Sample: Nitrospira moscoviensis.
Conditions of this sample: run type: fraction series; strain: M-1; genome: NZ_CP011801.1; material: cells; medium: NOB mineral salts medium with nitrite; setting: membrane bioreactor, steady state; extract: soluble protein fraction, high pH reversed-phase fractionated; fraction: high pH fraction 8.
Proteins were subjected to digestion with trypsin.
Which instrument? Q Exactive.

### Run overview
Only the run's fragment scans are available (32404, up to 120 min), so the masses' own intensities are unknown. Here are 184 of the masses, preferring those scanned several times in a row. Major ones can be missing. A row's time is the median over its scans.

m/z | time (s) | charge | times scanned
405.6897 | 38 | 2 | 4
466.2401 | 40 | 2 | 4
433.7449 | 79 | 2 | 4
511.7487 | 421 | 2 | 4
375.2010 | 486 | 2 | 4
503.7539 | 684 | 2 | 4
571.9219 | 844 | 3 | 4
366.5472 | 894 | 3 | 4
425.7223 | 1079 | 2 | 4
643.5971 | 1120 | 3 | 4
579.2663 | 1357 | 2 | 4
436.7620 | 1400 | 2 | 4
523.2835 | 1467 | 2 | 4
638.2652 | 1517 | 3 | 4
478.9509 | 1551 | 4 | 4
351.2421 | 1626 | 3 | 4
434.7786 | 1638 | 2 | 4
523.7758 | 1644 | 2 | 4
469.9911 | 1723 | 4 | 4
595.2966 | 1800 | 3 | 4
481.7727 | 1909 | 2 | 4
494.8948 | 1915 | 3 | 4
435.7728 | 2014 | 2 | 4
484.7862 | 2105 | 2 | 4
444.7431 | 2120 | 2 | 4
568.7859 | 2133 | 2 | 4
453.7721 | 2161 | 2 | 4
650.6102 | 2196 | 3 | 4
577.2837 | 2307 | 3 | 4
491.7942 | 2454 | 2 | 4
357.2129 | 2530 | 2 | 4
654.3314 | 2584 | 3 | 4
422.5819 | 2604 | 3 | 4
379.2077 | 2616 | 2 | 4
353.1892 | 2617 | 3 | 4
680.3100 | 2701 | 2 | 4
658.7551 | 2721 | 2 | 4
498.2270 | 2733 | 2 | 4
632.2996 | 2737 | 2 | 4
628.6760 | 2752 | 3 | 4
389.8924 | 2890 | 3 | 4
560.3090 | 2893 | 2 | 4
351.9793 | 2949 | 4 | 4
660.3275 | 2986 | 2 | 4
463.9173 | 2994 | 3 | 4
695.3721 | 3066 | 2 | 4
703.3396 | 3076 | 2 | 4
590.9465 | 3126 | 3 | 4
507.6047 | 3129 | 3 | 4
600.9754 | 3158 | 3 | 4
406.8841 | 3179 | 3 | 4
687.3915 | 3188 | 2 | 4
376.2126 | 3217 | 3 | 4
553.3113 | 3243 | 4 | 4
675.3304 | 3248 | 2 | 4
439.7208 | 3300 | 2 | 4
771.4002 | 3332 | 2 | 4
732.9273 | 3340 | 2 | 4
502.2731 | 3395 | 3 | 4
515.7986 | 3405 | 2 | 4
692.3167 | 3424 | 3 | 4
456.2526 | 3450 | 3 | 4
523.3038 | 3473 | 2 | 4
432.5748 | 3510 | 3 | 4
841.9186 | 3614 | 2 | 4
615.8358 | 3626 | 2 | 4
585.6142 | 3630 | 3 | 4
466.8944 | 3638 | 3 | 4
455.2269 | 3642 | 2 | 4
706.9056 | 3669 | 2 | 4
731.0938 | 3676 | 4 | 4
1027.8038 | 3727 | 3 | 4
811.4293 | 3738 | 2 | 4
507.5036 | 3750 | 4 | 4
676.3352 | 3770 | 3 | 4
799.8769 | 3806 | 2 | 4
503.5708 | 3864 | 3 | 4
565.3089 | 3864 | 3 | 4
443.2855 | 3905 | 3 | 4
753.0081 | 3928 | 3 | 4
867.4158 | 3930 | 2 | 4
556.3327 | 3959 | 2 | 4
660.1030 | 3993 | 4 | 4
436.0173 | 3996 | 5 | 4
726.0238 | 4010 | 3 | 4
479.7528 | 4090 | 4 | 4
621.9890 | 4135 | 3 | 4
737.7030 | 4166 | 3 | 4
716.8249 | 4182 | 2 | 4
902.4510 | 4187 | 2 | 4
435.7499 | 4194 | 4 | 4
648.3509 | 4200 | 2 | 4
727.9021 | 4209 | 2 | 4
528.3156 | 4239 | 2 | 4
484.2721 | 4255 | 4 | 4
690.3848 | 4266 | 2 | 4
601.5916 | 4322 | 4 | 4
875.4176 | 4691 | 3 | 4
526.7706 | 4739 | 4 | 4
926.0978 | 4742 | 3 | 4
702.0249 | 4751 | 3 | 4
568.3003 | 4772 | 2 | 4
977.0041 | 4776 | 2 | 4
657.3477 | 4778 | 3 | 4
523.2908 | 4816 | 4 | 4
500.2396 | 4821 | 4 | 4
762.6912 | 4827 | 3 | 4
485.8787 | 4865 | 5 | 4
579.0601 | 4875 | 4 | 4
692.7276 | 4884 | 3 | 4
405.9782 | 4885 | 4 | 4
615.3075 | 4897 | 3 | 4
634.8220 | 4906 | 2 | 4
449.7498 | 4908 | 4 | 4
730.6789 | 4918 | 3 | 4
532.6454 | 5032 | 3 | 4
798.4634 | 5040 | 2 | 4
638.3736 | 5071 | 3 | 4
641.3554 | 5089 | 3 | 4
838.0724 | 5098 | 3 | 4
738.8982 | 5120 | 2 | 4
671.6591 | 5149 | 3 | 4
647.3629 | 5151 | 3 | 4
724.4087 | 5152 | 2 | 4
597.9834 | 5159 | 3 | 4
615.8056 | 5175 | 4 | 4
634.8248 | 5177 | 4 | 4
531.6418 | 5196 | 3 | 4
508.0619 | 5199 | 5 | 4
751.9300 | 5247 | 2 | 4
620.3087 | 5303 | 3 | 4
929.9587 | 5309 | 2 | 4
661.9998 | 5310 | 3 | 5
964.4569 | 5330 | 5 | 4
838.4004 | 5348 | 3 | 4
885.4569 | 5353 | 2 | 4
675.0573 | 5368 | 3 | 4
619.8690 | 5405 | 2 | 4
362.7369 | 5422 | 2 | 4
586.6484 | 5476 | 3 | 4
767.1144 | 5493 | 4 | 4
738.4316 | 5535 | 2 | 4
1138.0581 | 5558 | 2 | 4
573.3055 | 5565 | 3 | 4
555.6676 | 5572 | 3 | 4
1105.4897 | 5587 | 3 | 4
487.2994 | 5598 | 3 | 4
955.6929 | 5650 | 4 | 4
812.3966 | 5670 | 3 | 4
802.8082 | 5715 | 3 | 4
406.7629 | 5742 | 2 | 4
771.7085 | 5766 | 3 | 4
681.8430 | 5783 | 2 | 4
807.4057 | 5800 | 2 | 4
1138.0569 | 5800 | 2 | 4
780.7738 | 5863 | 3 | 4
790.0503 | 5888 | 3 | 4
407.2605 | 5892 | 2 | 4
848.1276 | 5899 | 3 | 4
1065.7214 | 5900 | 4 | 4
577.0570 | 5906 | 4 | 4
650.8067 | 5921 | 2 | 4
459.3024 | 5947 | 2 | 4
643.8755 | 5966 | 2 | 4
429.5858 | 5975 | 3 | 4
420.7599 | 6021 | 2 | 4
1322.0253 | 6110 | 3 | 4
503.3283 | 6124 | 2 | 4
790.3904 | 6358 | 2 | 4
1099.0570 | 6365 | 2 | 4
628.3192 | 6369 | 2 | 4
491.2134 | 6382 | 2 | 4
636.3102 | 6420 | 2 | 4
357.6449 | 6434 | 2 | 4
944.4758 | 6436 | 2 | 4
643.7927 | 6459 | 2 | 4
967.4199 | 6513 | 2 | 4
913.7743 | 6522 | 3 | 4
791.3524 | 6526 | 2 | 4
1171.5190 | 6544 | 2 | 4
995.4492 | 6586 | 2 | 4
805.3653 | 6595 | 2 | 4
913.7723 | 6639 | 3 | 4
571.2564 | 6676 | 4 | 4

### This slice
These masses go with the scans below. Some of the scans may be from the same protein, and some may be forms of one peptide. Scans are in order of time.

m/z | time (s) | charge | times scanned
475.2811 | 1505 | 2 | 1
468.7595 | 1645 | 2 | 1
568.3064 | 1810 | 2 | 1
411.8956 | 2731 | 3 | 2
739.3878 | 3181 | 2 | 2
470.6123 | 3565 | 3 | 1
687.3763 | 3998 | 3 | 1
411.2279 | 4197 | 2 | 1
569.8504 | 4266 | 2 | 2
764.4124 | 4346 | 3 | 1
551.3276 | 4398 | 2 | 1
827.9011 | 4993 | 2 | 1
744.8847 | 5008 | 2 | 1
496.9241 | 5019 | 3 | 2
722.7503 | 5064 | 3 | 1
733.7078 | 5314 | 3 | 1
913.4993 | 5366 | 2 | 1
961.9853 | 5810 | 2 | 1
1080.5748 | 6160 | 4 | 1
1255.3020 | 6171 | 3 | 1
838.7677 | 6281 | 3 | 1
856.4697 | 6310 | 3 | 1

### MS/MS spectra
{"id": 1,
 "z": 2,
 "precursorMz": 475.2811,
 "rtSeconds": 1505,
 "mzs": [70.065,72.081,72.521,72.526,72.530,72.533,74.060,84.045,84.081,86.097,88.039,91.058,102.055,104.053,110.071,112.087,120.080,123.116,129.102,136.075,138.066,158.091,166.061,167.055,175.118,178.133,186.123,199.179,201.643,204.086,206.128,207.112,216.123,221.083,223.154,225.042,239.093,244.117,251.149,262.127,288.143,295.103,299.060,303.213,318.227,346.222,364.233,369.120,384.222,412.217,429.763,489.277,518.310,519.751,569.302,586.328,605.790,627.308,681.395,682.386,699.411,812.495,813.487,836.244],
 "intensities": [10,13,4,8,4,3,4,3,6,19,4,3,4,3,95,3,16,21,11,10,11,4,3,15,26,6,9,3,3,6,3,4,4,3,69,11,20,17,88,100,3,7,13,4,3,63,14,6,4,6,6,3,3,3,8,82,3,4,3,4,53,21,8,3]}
Peak assignments: 175.118 -> y1 +R; 489.277 -> y5; 586.328 -> y6 +P; 699.411 -> y7 +I; 812.495 -> y8 +L; 251.149 -> b2 +HL; 364.233 -> b3 +I; 158.091 -> y1-NH3; 569.302 -> y6-NH3; 681.395 -> y7-H2O; 682.386 -> y7-NH3; 346.222 -> b3-H2O; 223.154 -> a2; 412.217 -> int PSGGI; 70.065 -> imm. P; 86.097 -> imm. L/I; 110.071 -> imm. H; 112.087 -> imm. R-NH3
Match: HLIPSGGIR
Confidence in the match: 99%
Protein: Protein HflK (hflK, A0A0K2GI56)

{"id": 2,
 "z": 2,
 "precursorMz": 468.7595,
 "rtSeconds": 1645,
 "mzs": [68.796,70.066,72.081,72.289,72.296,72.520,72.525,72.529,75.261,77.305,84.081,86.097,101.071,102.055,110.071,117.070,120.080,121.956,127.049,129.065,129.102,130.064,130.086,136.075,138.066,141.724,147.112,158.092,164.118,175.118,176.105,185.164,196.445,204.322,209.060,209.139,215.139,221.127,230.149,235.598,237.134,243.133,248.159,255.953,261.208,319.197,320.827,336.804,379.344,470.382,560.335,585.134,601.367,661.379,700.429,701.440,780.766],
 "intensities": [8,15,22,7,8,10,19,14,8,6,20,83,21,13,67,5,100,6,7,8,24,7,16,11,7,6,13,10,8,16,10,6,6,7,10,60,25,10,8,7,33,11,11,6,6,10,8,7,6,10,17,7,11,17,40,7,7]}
Peak assignments: 147.112 -> y1 +K; 248.159 -> y2 +T; 319.197 -> y3 +A; 560.335 -> y6 +GAI; 661.379 -> y7 +T; 129.065 -> b2 +GA; 129.102 -> y1-H2O; 130.086 -> y1-NH3; 230.149 -> y2-H2O; 101.071 -> a2; 84.081 -> imm. K-NH3; 86.097 -> imm. L/I; 120.080 -> imm. F
Match: GAFTGAIATK
Confidence in the match: 99%
Protein: Sigma-54 dependent transcriptional regulator (NITMOv2_0015, A0A0K2G6I8)

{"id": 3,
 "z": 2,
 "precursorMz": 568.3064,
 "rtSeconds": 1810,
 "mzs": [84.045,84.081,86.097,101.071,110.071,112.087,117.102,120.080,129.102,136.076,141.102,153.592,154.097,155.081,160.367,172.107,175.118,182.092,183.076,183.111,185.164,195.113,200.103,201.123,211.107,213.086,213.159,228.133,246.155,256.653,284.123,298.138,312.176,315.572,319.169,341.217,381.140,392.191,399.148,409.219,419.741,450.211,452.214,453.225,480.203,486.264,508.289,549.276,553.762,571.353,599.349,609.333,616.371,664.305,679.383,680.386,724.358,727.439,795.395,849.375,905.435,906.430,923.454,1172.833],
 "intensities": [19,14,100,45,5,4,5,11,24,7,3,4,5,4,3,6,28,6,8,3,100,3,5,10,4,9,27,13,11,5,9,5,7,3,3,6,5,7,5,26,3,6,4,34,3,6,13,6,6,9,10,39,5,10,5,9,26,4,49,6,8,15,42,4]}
Peak assignments: 175.118 -> y1 +R; 246.155 -> y2 +A; 409.219 -> y3 +Y; 508.289 -> y4 +V; 609.333 -> y5 +T; 724.358 -> y6 +D; 795.395 -> y7 +A; 923.454 -> y8 +Q; 213.159 -> b2 +IV; 341.217 -> b3 +Q; 392.191 -> y3-NH3; 905.435 -> y8-H2O; 906.430 -> y8-NH3; 453.225 -> y8-H2O²⁺; 185.164 -> a2; 172.107 -> int QA-CO; 183.111 -> int TV-H2O; 200.103 -> int QA; 201.123 -> int TV; 228.133 -> int VQ; 84.045 -> imm. Q-NH3; 86.097 -> imm. L/I; 101.071 -> imm. Q; 112.087 -> imm. R-NH3; 136.076 -> imm. Y
Match: IVQADTVYAR
Confidence in the match: 99%
Protein: Putative Type IV pili biogenesis protein PilQ (NITMOv2_1246, A0A0K2G9X9)
Likely co-fragmented peptide: RIESIKEGQDVMGSR (3+), giving 319.169 -> y3; 450.211 -> y4; 486.264 -> b4; 549.276 -> y5; 599.349 -> b5; 664.305 -> y6; 727.439 -> b6

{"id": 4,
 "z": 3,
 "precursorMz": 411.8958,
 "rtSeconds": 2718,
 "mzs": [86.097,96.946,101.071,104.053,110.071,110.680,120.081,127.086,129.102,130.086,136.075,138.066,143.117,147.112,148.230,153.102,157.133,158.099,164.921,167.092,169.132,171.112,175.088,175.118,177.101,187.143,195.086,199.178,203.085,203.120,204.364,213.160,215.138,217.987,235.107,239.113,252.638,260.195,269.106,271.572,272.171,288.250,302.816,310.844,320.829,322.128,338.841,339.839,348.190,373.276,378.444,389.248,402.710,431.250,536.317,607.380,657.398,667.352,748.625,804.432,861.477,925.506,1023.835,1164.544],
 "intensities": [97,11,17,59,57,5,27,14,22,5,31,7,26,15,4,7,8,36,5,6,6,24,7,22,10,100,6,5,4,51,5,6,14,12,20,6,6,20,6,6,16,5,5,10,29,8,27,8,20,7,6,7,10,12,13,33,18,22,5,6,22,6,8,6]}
Peak assignments: 175.118 -> y1 +R; 272.171 -> y2 +P; 657.398 -> y6; 431.250 -> y8²⁺ +GF; 171.112 -> b2 +LG; 153.102 -> b2-H2O; 143.117 -> a2; 86.097 -> imm. L/I; 104.053 -> imm. M; 120.081 -> imm. F
Match: LGAMGFGSLKPR
Confidence in the match: 90%
Protein: Sigma-54 dependent transcriptional regulator (NITMOv2_0015, A0A0K2G6I8)

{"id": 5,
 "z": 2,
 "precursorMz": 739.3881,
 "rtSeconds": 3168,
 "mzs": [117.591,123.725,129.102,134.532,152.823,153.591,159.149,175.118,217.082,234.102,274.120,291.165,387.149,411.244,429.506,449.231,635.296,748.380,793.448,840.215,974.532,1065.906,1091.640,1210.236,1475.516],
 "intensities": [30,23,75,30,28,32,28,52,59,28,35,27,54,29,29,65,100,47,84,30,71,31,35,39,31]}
Peak assignments: 291.165 -> y3 +SGK; 449.231 -> y5 +TG; 635.296 -> y7 +GE; 748.380 -> y8 +L; 217.082 -> b2 +TD; 129.102 -> y1-H2O; 387.149 -> b4-H2O
Match: TDSTVLILGETGSGK
Confidence in the match: 90%
Protein: Sigma-54 dependent transcriptional regulator (NITMOv2_0015, A0A0K2G6I8)

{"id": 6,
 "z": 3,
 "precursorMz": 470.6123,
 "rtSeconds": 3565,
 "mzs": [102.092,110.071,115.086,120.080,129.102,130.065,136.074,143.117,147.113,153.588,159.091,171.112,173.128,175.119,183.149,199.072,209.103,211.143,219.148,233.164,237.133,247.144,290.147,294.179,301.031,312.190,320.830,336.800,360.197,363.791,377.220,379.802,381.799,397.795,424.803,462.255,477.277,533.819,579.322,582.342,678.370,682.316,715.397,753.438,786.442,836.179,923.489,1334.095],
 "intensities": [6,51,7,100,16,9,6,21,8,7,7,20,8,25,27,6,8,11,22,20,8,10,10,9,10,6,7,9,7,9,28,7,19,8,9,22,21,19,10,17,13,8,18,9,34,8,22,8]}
Peak assignments: 175.119 -> y1 +R; 290.147 -> y2 +D; 753.438 -> y6; 377.220 -> y6²⁺; 477.277 -> y8²⁺ +TV; 533.819 -> y9²⁺ +I; 582.342 -> y10²⁺ +P; 247.144 -> b2 +VF; 219.148 -> a2; 294.179 -> int VPP; 312.190 -> int PIT; 579.322 -> int PPLRD; 120.080 -> imm. F
Match: VFPITVPPLRDR
Confidence in the match: 99%
Protein: Sigma-54 dependent transcriptional regulator (NITMOv2_0015, A0A0K2G6I8)

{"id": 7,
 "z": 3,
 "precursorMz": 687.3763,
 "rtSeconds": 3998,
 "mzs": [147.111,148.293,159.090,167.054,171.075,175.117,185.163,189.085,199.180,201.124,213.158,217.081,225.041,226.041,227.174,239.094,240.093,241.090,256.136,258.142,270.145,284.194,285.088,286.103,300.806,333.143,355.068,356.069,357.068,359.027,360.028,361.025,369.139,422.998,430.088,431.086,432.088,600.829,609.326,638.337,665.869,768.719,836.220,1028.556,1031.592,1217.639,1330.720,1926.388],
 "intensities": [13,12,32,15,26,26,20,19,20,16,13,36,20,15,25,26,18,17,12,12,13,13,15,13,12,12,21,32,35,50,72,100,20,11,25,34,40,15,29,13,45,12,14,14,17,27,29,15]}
Against scan 5, the neutral mass is about 582.35 Da heavier. Shared peaks include that scan's b2. Moved by the same mass: that scan's y5 to 1031.592 (y10 here), y7 to 1217.639 (y12 here), y8 to 1330.720 (y13 here).
Peak assignments: 175.117 -> y1 +R; 1031.592 -> y10; 1217.639 -> y12 +GE; 609.326 -> y12²⁺; 1330.720 -> y13 +L; 665.869 -> y13²⁺; 217.081 -> b2 +TD; 286.103 -> b3-H2O; 189.085 -> a2; 284.194 -> int ILG
Match: TDSTVLILGETGSGKELIAR
Confidence in the match: 90%
Protein: Sigma-54 dependent transcriptional regulator (NITMOv2_0015, A0A0K2G6I8)

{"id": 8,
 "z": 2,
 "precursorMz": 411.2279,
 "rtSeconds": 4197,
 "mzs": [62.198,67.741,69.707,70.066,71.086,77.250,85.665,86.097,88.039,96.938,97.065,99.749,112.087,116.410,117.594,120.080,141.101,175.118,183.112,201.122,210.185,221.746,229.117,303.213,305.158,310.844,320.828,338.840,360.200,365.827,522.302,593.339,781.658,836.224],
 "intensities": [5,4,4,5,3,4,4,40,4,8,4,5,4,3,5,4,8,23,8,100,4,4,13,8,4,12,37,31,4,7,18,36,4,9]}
Peak assignments: 175.118 -> y1 +R; 522.302 -> y4 +SLF; 593.339 -> y5 +A; 229.117 -> b2 +DL; 305.158 -> y2-NH3; 88.039 -> a1; 201.122 -> a2; 86.097 -> imm. L/I; 112.087 -> imm. R-NH3; 120.080 -> imm. F
Match: DLASLFR
Confidence in the match: 75%
Protein: Sigma-54 dependent transcriptional regulator (NITMOv2_0015, A0A0K2G6I8), if the peptide is right

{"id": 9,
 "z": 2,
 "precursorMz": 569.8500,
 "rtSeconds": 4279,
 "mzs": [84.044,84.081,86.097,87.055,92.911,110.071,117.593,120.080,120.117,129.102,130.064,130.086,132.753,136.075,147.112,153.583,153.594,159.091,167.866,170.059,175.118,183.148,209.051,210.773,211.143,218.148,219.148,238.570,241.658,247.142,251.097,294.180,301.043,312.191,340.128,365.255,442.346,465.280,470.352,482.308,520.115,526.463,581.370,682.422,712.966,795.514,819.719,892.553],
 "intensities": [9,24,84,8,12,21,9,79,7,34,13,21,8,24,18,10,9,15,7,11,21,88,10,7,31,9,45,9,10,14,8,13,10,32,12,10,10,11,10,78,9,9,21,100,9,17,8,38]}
Relative to scan 6, the neutral mass is about 271.13 Da lighter. Shared peaks include scan 6's b2 and y1. Moved by the same mass: scan 6's y6 to 482.308 (y4 here).
Peak assignments: 175.118 -> y1 +R; 482.308 -> y4 +PPL; 581.370 -> y5 +V; 682.422 -> y6 +T; 795.514 -> y7 +I; 892.553 -> y8 +P; 247.142 -> b2 +VF; 465.280 -> y4-NH3; 219.148 -> a2; 183.148 -> int PI-CO; 211.143 -> int PI; 294.180 -> int VPP; 312.191 -> int PIT; 86.097 -> imm. L/I; 120.080 -> imm. F
Match: VFPITVPPLR
Confidence in the match: 99%
Protein: Sigma-54 dependent transcriptional regulator (NITMOv2_0015, A0A0K2G6I8)

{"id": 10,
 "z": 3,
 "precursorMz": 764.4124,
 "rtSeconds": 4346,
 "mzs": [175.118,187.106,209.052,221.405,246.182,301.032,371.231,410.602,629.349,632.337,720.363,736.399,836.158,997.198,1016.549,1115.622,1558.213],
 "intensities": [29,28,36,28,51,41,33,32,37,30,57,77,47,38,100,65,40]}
Peak assignments: 246.182 -> y2 +VK; 1016.549 -> y9; 1115.622 -> y10 +V; 371.231 -> b3 +IKE
Match: IKESASYLFHVADIQETIVK
Confidence in the match: 60%
Protein: Protein HflK (hflK, A0A0K2GI56), if the peptide is right

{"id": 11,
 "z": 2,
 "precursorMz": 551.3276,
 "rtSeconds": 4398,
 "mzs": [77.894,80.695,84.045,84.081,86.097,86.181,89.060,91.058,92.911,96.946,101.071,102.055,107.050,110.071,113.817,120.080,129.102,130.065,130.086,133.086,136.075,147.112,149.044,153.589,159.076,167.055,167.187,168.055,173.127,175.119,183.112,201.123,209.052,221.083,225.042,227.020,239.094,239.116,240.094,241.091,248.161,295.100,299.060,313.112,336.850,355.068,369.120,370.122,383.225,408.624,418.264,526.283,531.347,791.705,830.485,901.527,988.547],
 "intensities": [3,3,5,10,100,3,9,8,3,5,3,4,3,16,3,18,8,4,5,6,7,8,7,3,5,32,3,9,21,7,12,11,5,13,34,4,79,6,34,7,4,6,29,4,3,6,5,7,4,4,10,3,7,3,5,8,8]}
Peak assignments: 147.112 -> y1 +K; 248.161 -> y2 +T; 418.264 -> y4 +GL; 531.347 -> y5 +L; 830.485 -> y8 +GEL; 901.527 -> y9 +A; 988.547 -> y10 +S; 201.123 -> b2 +LS; 129.102 -> y1-H2O; 130.086 -> y1-NH3; 183.112 -> b2-H2O; 173.127 -> a2; 84.045 -> imm. E-H2O; 84.081 -> imm. K-NH3; 86.097 -> imm. L/I; 102.055 -> imm. E
Match: LSAGELLGLTK
Confidence in the match: 99%
Protein: Putative Type IV pili biogenesis protein PilQ (NITMOv2_1246, A0A0K2G9X9)

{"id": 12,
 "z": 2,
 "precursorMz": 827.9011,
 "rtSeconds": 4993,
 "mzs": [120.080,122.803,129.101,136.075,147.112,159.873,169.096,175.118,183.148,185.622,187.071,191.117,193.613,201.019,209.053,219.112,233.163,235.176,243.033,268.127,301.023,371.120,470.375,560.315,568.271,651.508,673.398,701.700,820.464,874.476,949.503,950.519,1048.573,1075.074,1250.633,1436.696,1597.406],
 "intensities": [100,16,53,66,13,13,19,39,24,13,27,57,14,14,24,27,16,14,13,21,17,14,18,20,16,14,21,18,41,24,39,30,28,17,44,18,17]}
Peak assignments: 175.118 -> y1 +R; 560.315 -> y5; 673.398 -> y6 +L; 820.464 -> y7 +F; 949.503 -> y8 +E; 1048.573 -> y9 +V; 1250.633 -> y11 +SD; 1436.696 -> y13 +GE; 219.112 -> b2 +AF; 191.117 -> a2; 187.071 -> int GE; 120.080 -> imm. F
Match: AFGESDVEFLSQVAR
Confidence in the match: 99%
Protein: Sigma-54 dependent transcriptional regulator (NITMOv2_0015, A0A0K2G6I8)

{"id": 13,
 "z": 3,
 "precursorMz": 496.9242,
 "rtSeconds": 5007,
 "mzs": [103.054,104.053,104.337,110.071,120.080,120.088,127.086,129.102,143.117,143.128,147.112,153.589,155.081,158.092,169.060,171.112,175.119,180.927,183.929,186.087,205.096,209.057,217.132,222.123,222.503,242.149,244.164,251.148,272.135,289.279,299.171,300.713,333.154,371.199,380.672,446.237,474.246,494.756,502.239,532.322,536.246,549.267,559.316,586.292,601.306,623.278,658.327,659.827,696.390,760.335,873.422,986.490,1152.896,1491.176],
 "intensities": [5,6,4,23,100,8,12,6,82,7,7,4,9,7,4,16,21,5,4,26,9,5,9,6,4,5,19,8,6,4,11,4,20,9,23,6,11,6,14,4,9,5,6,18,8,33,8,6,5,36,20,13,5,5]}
Peak assignments: 175.119 -> y1 +R; 536.246 -> y4 +MTE; 623.278 -> y5 +S; 760.335 -> y6 +H; 380.672 -> y6²⁺; 873.422 -> y7 +L; 586.292 -> y10²⁺ +GQL; 659.827 -> y11²⁺ +F; 171.112 -> b2 +GL; 158.092 -> y1-NH3; 549.267 -> y9-NH3²⁺; 143.117 -> a2; 186.087 -> int GQ; 205.096 -> int FG; 242.149 -> int QL; 251.148 -> int LH; 299.171 -> int GQL; 333.154 -> int FGQ; 446.237 -> int LFGQ; 104.053 -> imm. M; 110.071 -> imm. H; 120.080 -> imm. F
Match: GLFGQLLHSMTER
Confidence in the match: 99%
Protein: Putative Response regulator, CheY like (Modular protein) (NITMOv2_2469, A0A0K2GE55)
Likely co-fragmented peptide: RDVMVGPFTGPLAHLFPK (4+), giving 147.112 -> y1; 244.164 -> y2; 272.135 -> b2; 371.199 -> b3; 502.239 -> b4; 601.306 -> b5; 658.327 -> b6

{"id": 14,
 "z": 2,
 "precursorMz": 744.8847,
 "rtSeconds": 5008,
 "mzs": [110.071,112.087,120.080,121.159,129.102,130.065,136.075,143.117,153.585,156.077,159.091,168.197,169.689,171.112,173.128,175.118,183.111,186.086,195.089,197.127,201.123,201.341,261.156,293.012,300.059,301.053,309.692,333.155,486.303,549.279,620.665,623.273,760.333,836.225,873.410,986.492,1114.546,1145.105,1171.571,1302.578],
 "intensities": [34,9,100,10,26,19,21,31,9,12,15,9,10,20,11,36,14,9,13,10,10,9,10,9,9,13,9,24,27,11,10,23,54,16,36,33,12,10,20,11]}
The same neutral mass as scan 13, at another charge and at about the same time. The peaks in common include that scan's b2, y1, y5, y6 and y7.
Peak assignments: 175.118 -> y1 +R; 623.273 -> y5; 760.333 -> y6 +H; 873.410 -> y7 +L; 986.492 -> y8 +L; 1114.546 -> y9 +Q; 1171.571 -> y10 +G; 171.112 -> b2 +GL; 549.279 -> y9-NH3²⁺; 143.117 -> a2; 186.086 -> int GQ; 261.156 -> int LF; 110.071 -> imm. H; 120.080 -> imm. F
Match: GLFGQLLHSMTER
Confidence in the match: 99%
Protein: Putative Response regulator, CheY like (Modular protein) (NITMOv2_2469, A0A0K2GE55)

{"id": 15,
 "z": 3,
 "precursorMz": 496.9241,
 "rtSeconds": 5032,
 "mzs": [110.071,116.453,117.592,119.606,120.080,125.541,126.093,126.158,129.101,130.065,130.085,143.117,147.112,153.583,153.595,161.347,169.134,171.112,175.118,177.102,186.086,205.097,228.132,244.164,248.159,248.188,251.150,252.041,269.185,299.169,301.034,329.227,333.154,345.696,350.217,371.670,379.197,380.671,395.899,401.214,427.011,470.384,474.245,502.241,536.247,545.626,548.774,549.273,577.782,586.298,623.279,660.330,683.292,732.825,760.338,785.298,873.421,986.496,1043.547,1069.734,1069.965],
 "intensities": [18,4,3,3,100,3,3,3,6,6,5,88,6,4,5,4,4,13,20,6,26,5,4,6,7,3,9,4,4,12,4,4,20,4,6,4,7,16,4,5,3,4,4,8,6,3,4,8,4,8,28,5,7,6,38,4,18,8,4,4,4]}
The same precursor as scan 13 and at about the same time. Shared peaks include scan 13's b2, y1, y4, y5, y6, y6²⁺, y7 and y10²⁺.
Peak assignments: 175.118 -> y1 +R; 536.247 -> y4 +MTE; 623.279 -> y5 +S; 760.338 -> y6 +H; 380.671 -> y6²⁺; 873.421 -> y7 +L; 986.496 -> y8 +L; 586.298 -> y10²⁺ +GQ; 171.112 -> b2 +GL; 371.670 -> y6-H2O²⁺; 548.774 -> y9-H2O²⁺; 549.273 -> y9-NH3²⁺; 577.782 -> y10-NH3²⁺; 143.117 -> a2; 177.102 -> int FG-CO; 186.086 -> int GQ; 205.097 -> int FG; 251.150 -> int LH; 299.169 -> int GQL; 333.154 -> int FGQ; 110.071 -> imm. H; 120.080 -> imm. F
Match: GLFGQLLHSMTER
Confidence in the match: 99%
Protein: Putative Response regulator, CheY like (Modular protein) (NITMOv2_2469, A0A0K2GE55)

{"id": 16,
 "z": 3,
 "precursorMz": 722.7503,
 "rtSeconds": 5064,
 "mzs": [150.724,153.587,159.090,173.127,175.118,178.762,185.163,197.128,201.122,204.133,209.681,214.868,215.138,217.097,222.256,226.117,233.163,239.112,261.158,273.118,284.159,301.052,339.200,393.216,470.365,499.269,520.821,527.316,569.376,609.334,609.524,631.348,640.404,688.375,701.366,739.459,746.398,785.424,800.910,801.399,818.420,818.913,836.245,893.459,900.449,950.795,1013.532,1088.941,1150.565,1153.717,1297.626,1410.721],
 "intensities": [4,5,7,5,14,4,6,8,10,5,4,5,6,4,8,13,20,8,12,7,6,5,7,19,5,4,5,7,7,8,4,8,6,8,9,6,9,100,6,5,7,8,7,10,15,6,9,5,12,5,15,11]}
Peak assignments: 175.118 -> y1 +R; 631.348 -> y5; 688.375 -> y6 +G; 785.424 -> y7 +P; 393.216 -> y7²⁺; 900.449 -> y8 +D; 1013.532 -> y9 +L; 527.316 -> b5; 640.404 -> b6 +I; 739.459 -> b7 +V; 520.821 -> b10²⁺ +SLT; 1153.717 -> b11 +L; 185.163 -> a2; 173.127 -> int SL-CO; 197.128 -> int LT-H2O; 201.122 -> int SL; 215.138 -> int LT; 273.118 -> int GTN
Match: VLKADIVSLTLLDPGTNQLR
Confidence in the match: 99%
Protein: Sigma-54 dependent transcriptional regulator (NITMOv2_0015, A0A0K2G6I8)
Likely co-fragmented peptide: FLTGNPQLFQEFHSAYLR (3+), giving 261.158 -> b2; 609.334 -> y5; 893.459 -> y7; 1150.565 -> y9; 1297.626 -> y10

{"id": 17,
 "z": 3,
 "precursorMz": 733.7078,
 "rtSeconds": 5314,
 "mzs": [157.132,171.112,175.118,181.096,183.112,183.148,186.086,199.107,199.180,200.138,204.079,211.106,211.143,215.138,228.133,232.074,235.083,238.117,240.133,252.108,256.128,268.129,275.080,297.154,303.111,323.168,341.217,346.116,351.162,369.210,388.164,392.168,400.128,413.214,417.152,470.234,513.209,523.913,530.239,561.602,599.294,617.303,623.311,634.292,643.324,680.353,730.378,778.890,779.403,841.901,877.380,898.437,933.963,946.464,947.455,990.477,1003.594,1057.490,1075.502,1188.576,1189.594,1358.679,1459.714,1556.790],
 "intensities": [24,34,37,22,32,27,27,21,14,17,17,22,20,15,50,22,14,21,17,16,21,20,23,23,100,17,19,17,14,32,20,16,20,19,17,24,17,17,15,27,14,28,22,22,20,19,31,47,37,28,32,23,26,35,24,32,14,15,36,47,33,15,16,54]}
Peak assignments: 413.214 -> y3 +HEK; 470.234 -> y4 +G; 617.303 -> y5 +F; 730.378 -> y6 +L; 946.464 -> y8 +SE; 1075.502 -> y9 +E; 1188.576 -> y10 +L; 1358.679 -> y12 +GL; 1459.714 -> y13 +T; 1556.790 -> y14 +P; 778.890 -> y14²⁺; 228.133 -> b2 +LN; 388.164 -> b3 +C[Carbamidomethyl]; 530.239 -> b5 +AA; 643.324 -> b6 +I; 898.437 -> b9 +PTG; 599.294 -> y5-H2O; 1057.490 -> y9-H2O; 211.106 -> b2-NH3; 513.209 -> b5-NH3; 200.138 -> a2; 238.117 -> int PTG-H2O; 256.128 -> int PTG; 303.111 -> int C[Carbamidomethyl]AA; 346.116 -> int NC[Carbamidomethyl]A; 369.210 -> int IPTG; 417.152 -> int NC[Carbamidomethyl]AA
Match: LNC[Carbamidomethyl]AAIPTGLLESELFGHEK
Confidence in the match: 99%
Protein: Sigma-54 dependent transcriptional regulator (NITMOv2_0015, A0A0K2G6I8)

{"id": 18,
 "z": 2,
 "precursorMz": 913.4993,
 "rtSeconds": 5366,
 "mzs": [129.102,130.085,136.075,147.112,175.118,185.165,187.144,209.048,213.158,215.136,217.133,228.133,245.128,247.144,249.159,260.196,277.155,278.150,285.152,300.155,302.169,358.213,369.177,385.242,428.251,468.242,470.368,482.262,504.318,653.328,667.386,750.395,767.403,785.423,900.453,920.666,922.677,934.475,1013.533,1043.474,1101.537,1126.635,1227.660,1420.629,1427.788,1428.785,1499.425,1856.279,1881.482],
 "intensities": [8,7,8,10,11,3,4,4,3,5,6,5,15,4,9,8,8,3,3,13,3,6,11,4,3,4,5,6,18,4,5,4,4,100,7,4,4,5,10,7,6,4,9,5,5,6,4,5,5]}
Compared with scan 16, this peptide measures about 340.25 Da lighter. The peaks in common include scan 16's y1, y7, y8 and y9. Moved by the same mass: that scan's b6 to 300.155 (b3 here).
Peak assignments: 175.118 -> y1 +R; 785.423 -> y7; 900.453 -> y8 +D; 1013.533 -> y9 +L; 1126.635 -> y10 +L; 1227.660 -> y11 +T; 1427.788 -> y13 +SL; 300.155 -> b3 +ADI; 767.403 -> y7-H2O; 468.242 -> b5-H2O; 185.165 -> int IV-CO; 187.144 -> int LT-CO; 213.158 -> int IV; 215.136 -> int LT; 302.169 -> int SLT; 1428.785 -> y13 M+1
Match: ADIVSLTLLDPGTNQLR
Confidence in the match: 99%
Protein: Sigma-54 dependent transcriptional regulator (NITMOv2_0015, A0A0K2G6I8)

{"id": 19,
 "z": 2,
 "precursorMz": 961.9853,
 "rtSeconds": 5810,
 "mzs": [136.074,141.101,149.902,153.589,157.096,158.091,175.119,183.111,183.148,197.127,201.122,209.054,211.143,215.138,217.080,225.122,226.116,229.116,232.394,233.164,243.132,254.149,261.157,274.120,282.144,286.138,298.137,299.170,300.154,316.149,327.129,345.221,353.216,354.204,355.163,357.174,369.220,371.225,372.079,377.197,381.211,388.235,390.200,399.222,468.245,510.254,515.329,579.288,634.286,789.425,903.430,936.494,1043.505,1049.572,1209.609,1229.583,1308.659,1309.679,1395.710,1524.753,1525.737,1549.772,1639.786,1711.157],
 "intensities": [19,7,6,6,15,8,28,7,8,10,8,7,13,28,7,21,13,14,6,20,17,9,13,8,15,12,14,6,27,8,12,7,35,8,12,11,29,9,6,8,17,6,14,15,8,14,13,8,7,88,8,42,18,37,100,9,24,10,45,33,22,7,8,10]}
Peak assignments: 175.119 -> y1 +R; 377.197 -> y3 +AM; 579.288 -> y5 +TT; 789.425 -> y7 +PL; 936.494 -> y8 +F; 1049.572 -> y9 +L; 1209.609 -> y10 +C[Carbamidomethyl]; 1395.710 -> y12 +SV; 1524.753 -> y13 +E; 243.132 -> b2 +EI; 300.154 -> b3 +G; 399.222 -> b4 +V; 158.091 -> y1-NH3; 225.122 -> b2-H2O; 282.144 -> b3-H2O; 381.211 -> b4-H2O; 510.254 -> b5-H2O; 215.138 -> a2; 371.225 -> a4; 157.096 -> int GV; 183.148 -> int PL-CO; 201.122 -> int VE-CO; 211.143 -> int PL; 217.080 -> int ES; 229.116 -> int VE; 233.164 -> int LF-CO; 261.157 -> int LF; 274.120 -> int C[Carbamidomethyl]L; 286.138 -> int GVE; 298.137 -> int VES-H2O; 316.149 -> int VES
Match: EIGVESVC[Carbamidomethyl]LFPLTTAMR
Confidence in the match: 99%
Protein: Sigma-54 dependent transcriptional regulator (NITMOv2_0015, A0A0K2G6I8)

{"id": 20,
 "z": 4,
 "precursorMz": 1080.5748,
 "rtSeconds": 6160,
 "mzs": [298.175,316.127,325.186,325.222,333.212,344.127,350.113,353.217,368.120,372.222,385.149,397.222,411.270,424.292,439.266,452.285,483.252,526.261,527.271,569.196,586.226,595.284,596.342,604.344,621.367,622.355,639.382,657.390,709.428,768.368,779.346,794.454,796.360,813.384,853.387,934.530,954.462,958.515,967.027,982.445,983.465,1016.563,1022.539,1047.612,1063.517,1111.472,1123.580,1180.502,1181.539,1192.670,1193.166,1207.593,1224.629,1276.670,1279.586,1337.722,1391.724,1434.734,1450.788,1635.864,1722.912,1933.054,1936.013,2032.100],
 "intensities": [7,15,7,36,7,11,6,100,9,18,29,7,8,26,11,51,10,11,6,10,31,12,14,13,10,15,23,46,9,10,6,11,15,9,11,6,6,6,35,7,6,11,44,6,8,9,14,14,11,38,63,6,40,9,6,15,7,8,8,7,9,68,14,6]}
Peak assignments: -
Match: no confident match

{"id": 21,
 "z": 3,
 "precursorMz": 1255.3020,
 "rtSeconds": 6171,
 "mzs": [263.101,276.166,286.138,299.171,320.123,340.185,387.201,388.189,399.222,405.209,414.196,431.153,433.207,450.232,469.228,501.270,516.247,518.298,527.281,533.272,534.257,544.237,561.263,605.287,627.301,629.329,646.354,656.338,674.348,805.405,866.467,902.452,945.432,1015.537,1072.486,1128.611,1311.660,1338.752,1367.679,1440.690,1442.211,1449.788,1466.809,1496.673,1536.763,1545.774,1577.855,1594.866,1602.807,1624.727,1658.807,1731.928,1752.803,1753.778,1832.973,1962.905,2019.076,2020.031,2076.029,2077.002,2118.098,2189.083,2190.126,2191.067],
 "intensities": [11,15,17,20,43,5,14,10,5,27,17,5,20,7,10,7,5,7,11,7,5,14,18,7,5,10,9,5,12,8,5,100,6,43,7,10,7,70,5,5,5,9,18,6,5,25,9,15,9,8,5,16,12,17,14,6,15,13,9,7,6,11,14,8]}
Peak assignments: 276.166 -> y2 +TR; 405.209 -> y3 +E; 605.287 -> y5 +AE; 805.405 -> y7 +SL; 902.452 -> y8 +P; 1015.537 -> y9 +I; 1128.611 -> y10 +I; 1338.752 -> y12 +PL; 1466.809 -> y13 +Q; 1594.866 -> y14 +Q; 1731.928 -> y15 +H; 866.467 -> y15²⁺; 1832.973 -> y16 +T; 2019.076 -> y17 +W; 2118.098 -> y18 +V; 1311.660 -> y23²⁺; 1440.690 -> y25²⁺ +EE; 1545.774 -> y27²⁺ +PI; 263.101 -> b2 +FD; 320.123 -> b3 +G; 433.207 -> b4 +L; 561.263 -> b5 +Q; 674.348 -> b6 +L; 387.201 -> y3-H2O; 1449.788 -> y13-NH3; 1577.855 -> y14-NH3; 1367.679 -> y24-NH3²⁺; 1536.763 -> y27-H2O²⁺; 544.237 -> b5-NH3; 656.338 -> b6-H2O; 533.272 -> a5; 646.354 -> a6; 286.138 -> int DGL; 299.171 -> int GLQ; 340.185 -> int PIE; 414.196 -> int DGLQ; 469.228 -> int PIEE
Match: FDGLQLPIEESSSGWVWTHQQPLIIPSLAEETR
Confidence in the match: 99%
Protein: Sigma-54 dependent transcriptional regulator (NITMOv2_0015, A0A0K2G6I8)

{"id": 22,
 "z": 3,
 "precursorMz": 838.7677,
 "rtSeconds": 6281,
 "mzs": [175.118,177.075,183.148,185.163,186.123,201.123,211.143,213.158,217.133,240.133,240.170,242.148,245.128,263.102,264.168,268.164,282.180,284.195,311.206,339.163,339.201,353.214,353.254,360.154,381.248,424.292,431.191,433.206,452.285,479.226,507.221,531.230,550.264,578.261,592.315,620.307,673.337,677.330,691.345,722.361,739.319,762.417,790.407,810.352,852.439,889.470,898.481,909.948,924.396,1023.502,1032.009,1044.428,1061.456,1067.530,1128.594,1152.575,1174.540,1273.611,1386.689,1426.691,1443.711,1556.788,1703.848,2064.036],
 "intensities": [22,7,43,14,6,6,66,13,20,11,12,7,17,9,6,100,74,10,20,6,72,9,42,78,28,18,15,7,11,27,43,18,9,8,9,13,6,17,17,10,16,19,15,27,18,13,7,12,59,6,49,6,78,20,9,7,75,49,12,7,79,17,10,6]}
Peak assignments: 175.118 -> y1 +R; 739.319 -> y6; 810.352 -> y7 +A; 924.396 -> y8 +N; 1061.456 -> y9 +H; 531.230 -> y9²⁺; 1174.540 -> y10 +L; 1273.611 -> y11 +V; 1386.689 -> y12 +L; 1443.711 -> y13 +G; 722.361 -> y13²⁺; 1556.788 -> y14 +I; 1703.848 -> y15 +F; 852.439 -> y15²⁺; 909.948 -> y16²⁺ +D; 1032.009 -> y18²⁺ +PF; 1067.530 -> y19²⁺ +A; 1152.575 -> y21²⁺ +AV; 211.143 -> b2 +LP; 282.180 -> b3 +A; 381.248 -> b4 +V; 452.285 -> b5 +A; 1128.594 -> b11; 1044.428 -> y9-NH3; 1426.691 -> y13-NH3; 1023.502 -> y18-NH3²⁺; 264.168 -> b3-H2O; 183.148 -> a2; 353.254 -> a4; 424.292 -> a5; 185.163 -> int LV-CO; 213.158 -> int LV; 217.133 -> int PF-CO; 242.148 -> int AVA; 245.128 -> int PF; 263.102 -> int FD; 268.164 -> int PAV; 284.195 -> int IGL; 339.201 -> int PAVA; 360.154 -> int PFD; 431.191 -> int APFD; 433.206 -> int DFIG; 507.221 -> int PFDF; 620.307 -> int PFDFI; 677.330 -> int PFDFIG
Match: LPAVAPFDFIGLVLHNASTNMMR
Confidence in the match: 99%
Protein: Sigma-54 dependent transcriptional regulator (NITMOv2_0015, A0A0K2G6I8)

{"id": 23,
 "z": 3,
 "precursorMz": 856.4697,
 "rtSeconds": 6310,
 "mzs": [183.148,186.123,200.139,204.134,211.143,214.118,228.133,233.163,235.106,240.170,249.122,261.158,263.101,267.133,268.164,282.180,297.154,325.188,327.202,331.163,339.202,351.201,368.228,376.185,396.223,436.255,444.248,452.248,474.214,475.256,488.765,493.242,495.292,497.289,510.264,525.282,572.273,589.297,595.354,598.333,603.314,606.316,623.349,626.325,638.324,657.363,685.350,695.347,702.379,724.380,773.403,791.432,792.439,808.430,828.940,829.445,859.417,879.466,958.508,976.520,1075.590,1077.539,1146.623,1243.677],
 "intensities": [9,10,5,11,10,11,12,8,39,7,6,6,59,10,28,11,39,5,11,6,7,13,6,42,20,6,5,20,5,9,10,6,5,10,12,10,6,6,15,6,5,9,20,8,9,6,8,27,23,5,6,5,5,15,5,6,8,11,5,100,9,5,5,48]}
Peak assignments: 204.134 -> y2 +GK; 351.201 -> y3 +F; 452.248 -> y4 +T; 638.324 -> y5 +W; 695.347 -> y6 +G; 808.430 -> y7 +I; 879.466 -> y8 +A; 976.520 -> y9 +P; 488.765 -> y9²⁺; 1075.590 -> y10 +V; 1146.623 -> y11 +A; 1243.677 -> y12 +P; 263.101 -> b2 +DF; 376.185 -> b3 +L; 475.256 -> b4 +V; 589.297 -> b5 +N; 702.379 -> b6 +L; 186.123 -> y2-H2O; 958.508 -> y9-H2O; 572.273 -> b5-NH3; 685.350 -> b6-NH3; 235.106 -> a2; 183.148 -> int LP-CO; 200.139 -> int NL-CO; 211.143 -> int LP; 214.118 -> int VN; 228.133 -> int NL; 233.163 -> int FL-CO; 249.122 -> int TF; 261.158 -> int FL; 268.164 -> int GLP; 282.180 -> int LPA; 297.154 -> int PAQ; 325.188 -> int NLP; 327.202 -> int LVN; 339.202 -> int GLPA; 396.223 -> int NLPA; 436.255 -> int PAVPA; 510.264 -> int PAQVGG; 525.282 -> int PAIGW; 626.325 -> int PAIGWT
Match: DFLVNLPAQVGGLPAVPAIGWTFGK
Confidence in the match: 99%
Protein: Putative Type IV pili biogenesis protein PilQ (NITMOv2_1246, A0A0K2G9X9)

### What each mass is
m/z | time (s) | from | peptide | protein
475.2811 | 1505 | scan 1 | HLIPSGGIR | hflK
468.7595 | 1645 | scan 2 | GAFTGAIATK | Sigma-54 dependent transcriptional regulator (A0A0K2G6I8)
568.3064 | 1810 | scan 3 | IVQADTVYAR | Putative Type IV pili biogenesis protein PilQ (A0A0K2G9X9)
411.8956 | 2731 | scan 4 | LGAMGFGSLKPR | Sigma-54 dependent transcriptional regulator (A0A0K2G6I8)
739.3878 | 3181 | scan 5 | TDSTVLILGETGSGK | Sigma-54 dependent transcriptional regulator (A0A0K2G6I8)
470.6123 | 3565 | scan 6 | VFPITVPPLRDR | Sigma-54 dependent transcriptional regulator (A0A0K2G6I8)
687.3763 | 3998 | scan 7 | TDSTVLILGETGSGKELIAR | Sigma-54 dependent transcriptional regulator (A0A0K2G6I8)
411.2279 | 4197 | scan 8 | DLASLFR (uncertain) | Sigma-54 dependent transcriptional regulator (A0A0K2G6I8), if the peptide is right
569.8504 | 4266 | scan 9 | VFPITVPPLR | Sigma-54 dependent transcriptional regulator (A0A0K2G6I8)
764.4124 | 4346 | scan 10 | IKESASYLFHVADIQETIVK (uncertain) | hflK, if the peptide is right
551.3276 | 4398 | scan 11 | LSAGELLGLTK | Putative Type IV pili biogenesis protein PilQ (A0A0K2G9X9)
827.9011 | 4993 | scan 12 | AFGESDVEFLSQVAR | Sigma-54 dependent transcriptional regulator (A0A0K2G6I8)
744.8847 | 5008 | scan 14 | GLFGQLLHSMTER | Putative Response regulator, CheY like (Modular protein) (A0A0K2GE55)
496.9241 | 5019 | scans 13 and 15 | GLFGQLLHSMTER | Putative Response regulator, CheY like (Modular protein) (A0A0K2GE55)
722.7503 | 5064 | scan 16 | VLKADIVSLTLLDPGTNQLR | Sigma-54 dependent transcriptional regulator (A0A0K2G6I8)
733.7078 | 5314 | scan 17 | LNC[Carbamidomethyl]AAIPTGLLESELFGHEK | Sigma-54 dependent transcriptional regulator (A0A0K2G6I8)
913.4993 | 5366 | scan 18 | ADIVSLTLLDPGTNQLR | Sigma-54 dependent transcriptional regulator (A0A0K2G6I8)
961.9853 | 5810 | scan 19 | EIGVESVC[Carbamidomethyl]LFPLTTAMR | Sigma-54 dependent transcriptional regulator (A0A0K2G6I8)
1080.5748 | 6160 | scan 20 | unassigned | -
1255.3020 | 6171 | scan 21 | FDGLQLPIEESSSGWVWTHQQPLIIPSLAEETR | Sigma-54 dependent transcriptional regulator (A0A0K2G6I8)
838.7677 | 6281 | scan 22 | LPAVAPFDFIGLVLHNASTNMMR | Sigma-54 dependent transcriptional regulator (A0A0K2G6I8)
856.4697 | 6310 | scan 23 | DFLVNLPAQVGGLPAVPAIGWTFGK | Putative Type IV pili biogenesis protein PilQ (A0A0K2G9X9)

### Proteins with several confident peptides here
- Scans 2, 4, 5, 6, 7, 9, 12, 16, 17, 18, 19, 21 and 22: 13 peptides of Sigma-54 dependent transcriptional regulator (NITMOv2_0015, A0A0K2G6I8). These scans cover residues 65-87, 103-135, 145-161, 163-189, 248-267, 429-448, 464-493 and 572-583 of its 718 residues. Scan 8 may belong here too.
- Scans 3, 11 and 23: 3 peptides of Putative Type IV pili biogenesis protein PilQ (NITMOv2_1246, A0A0K2G9X9). These scans cover residues 401-410, 457-481 and 492-502 of its 656 residues.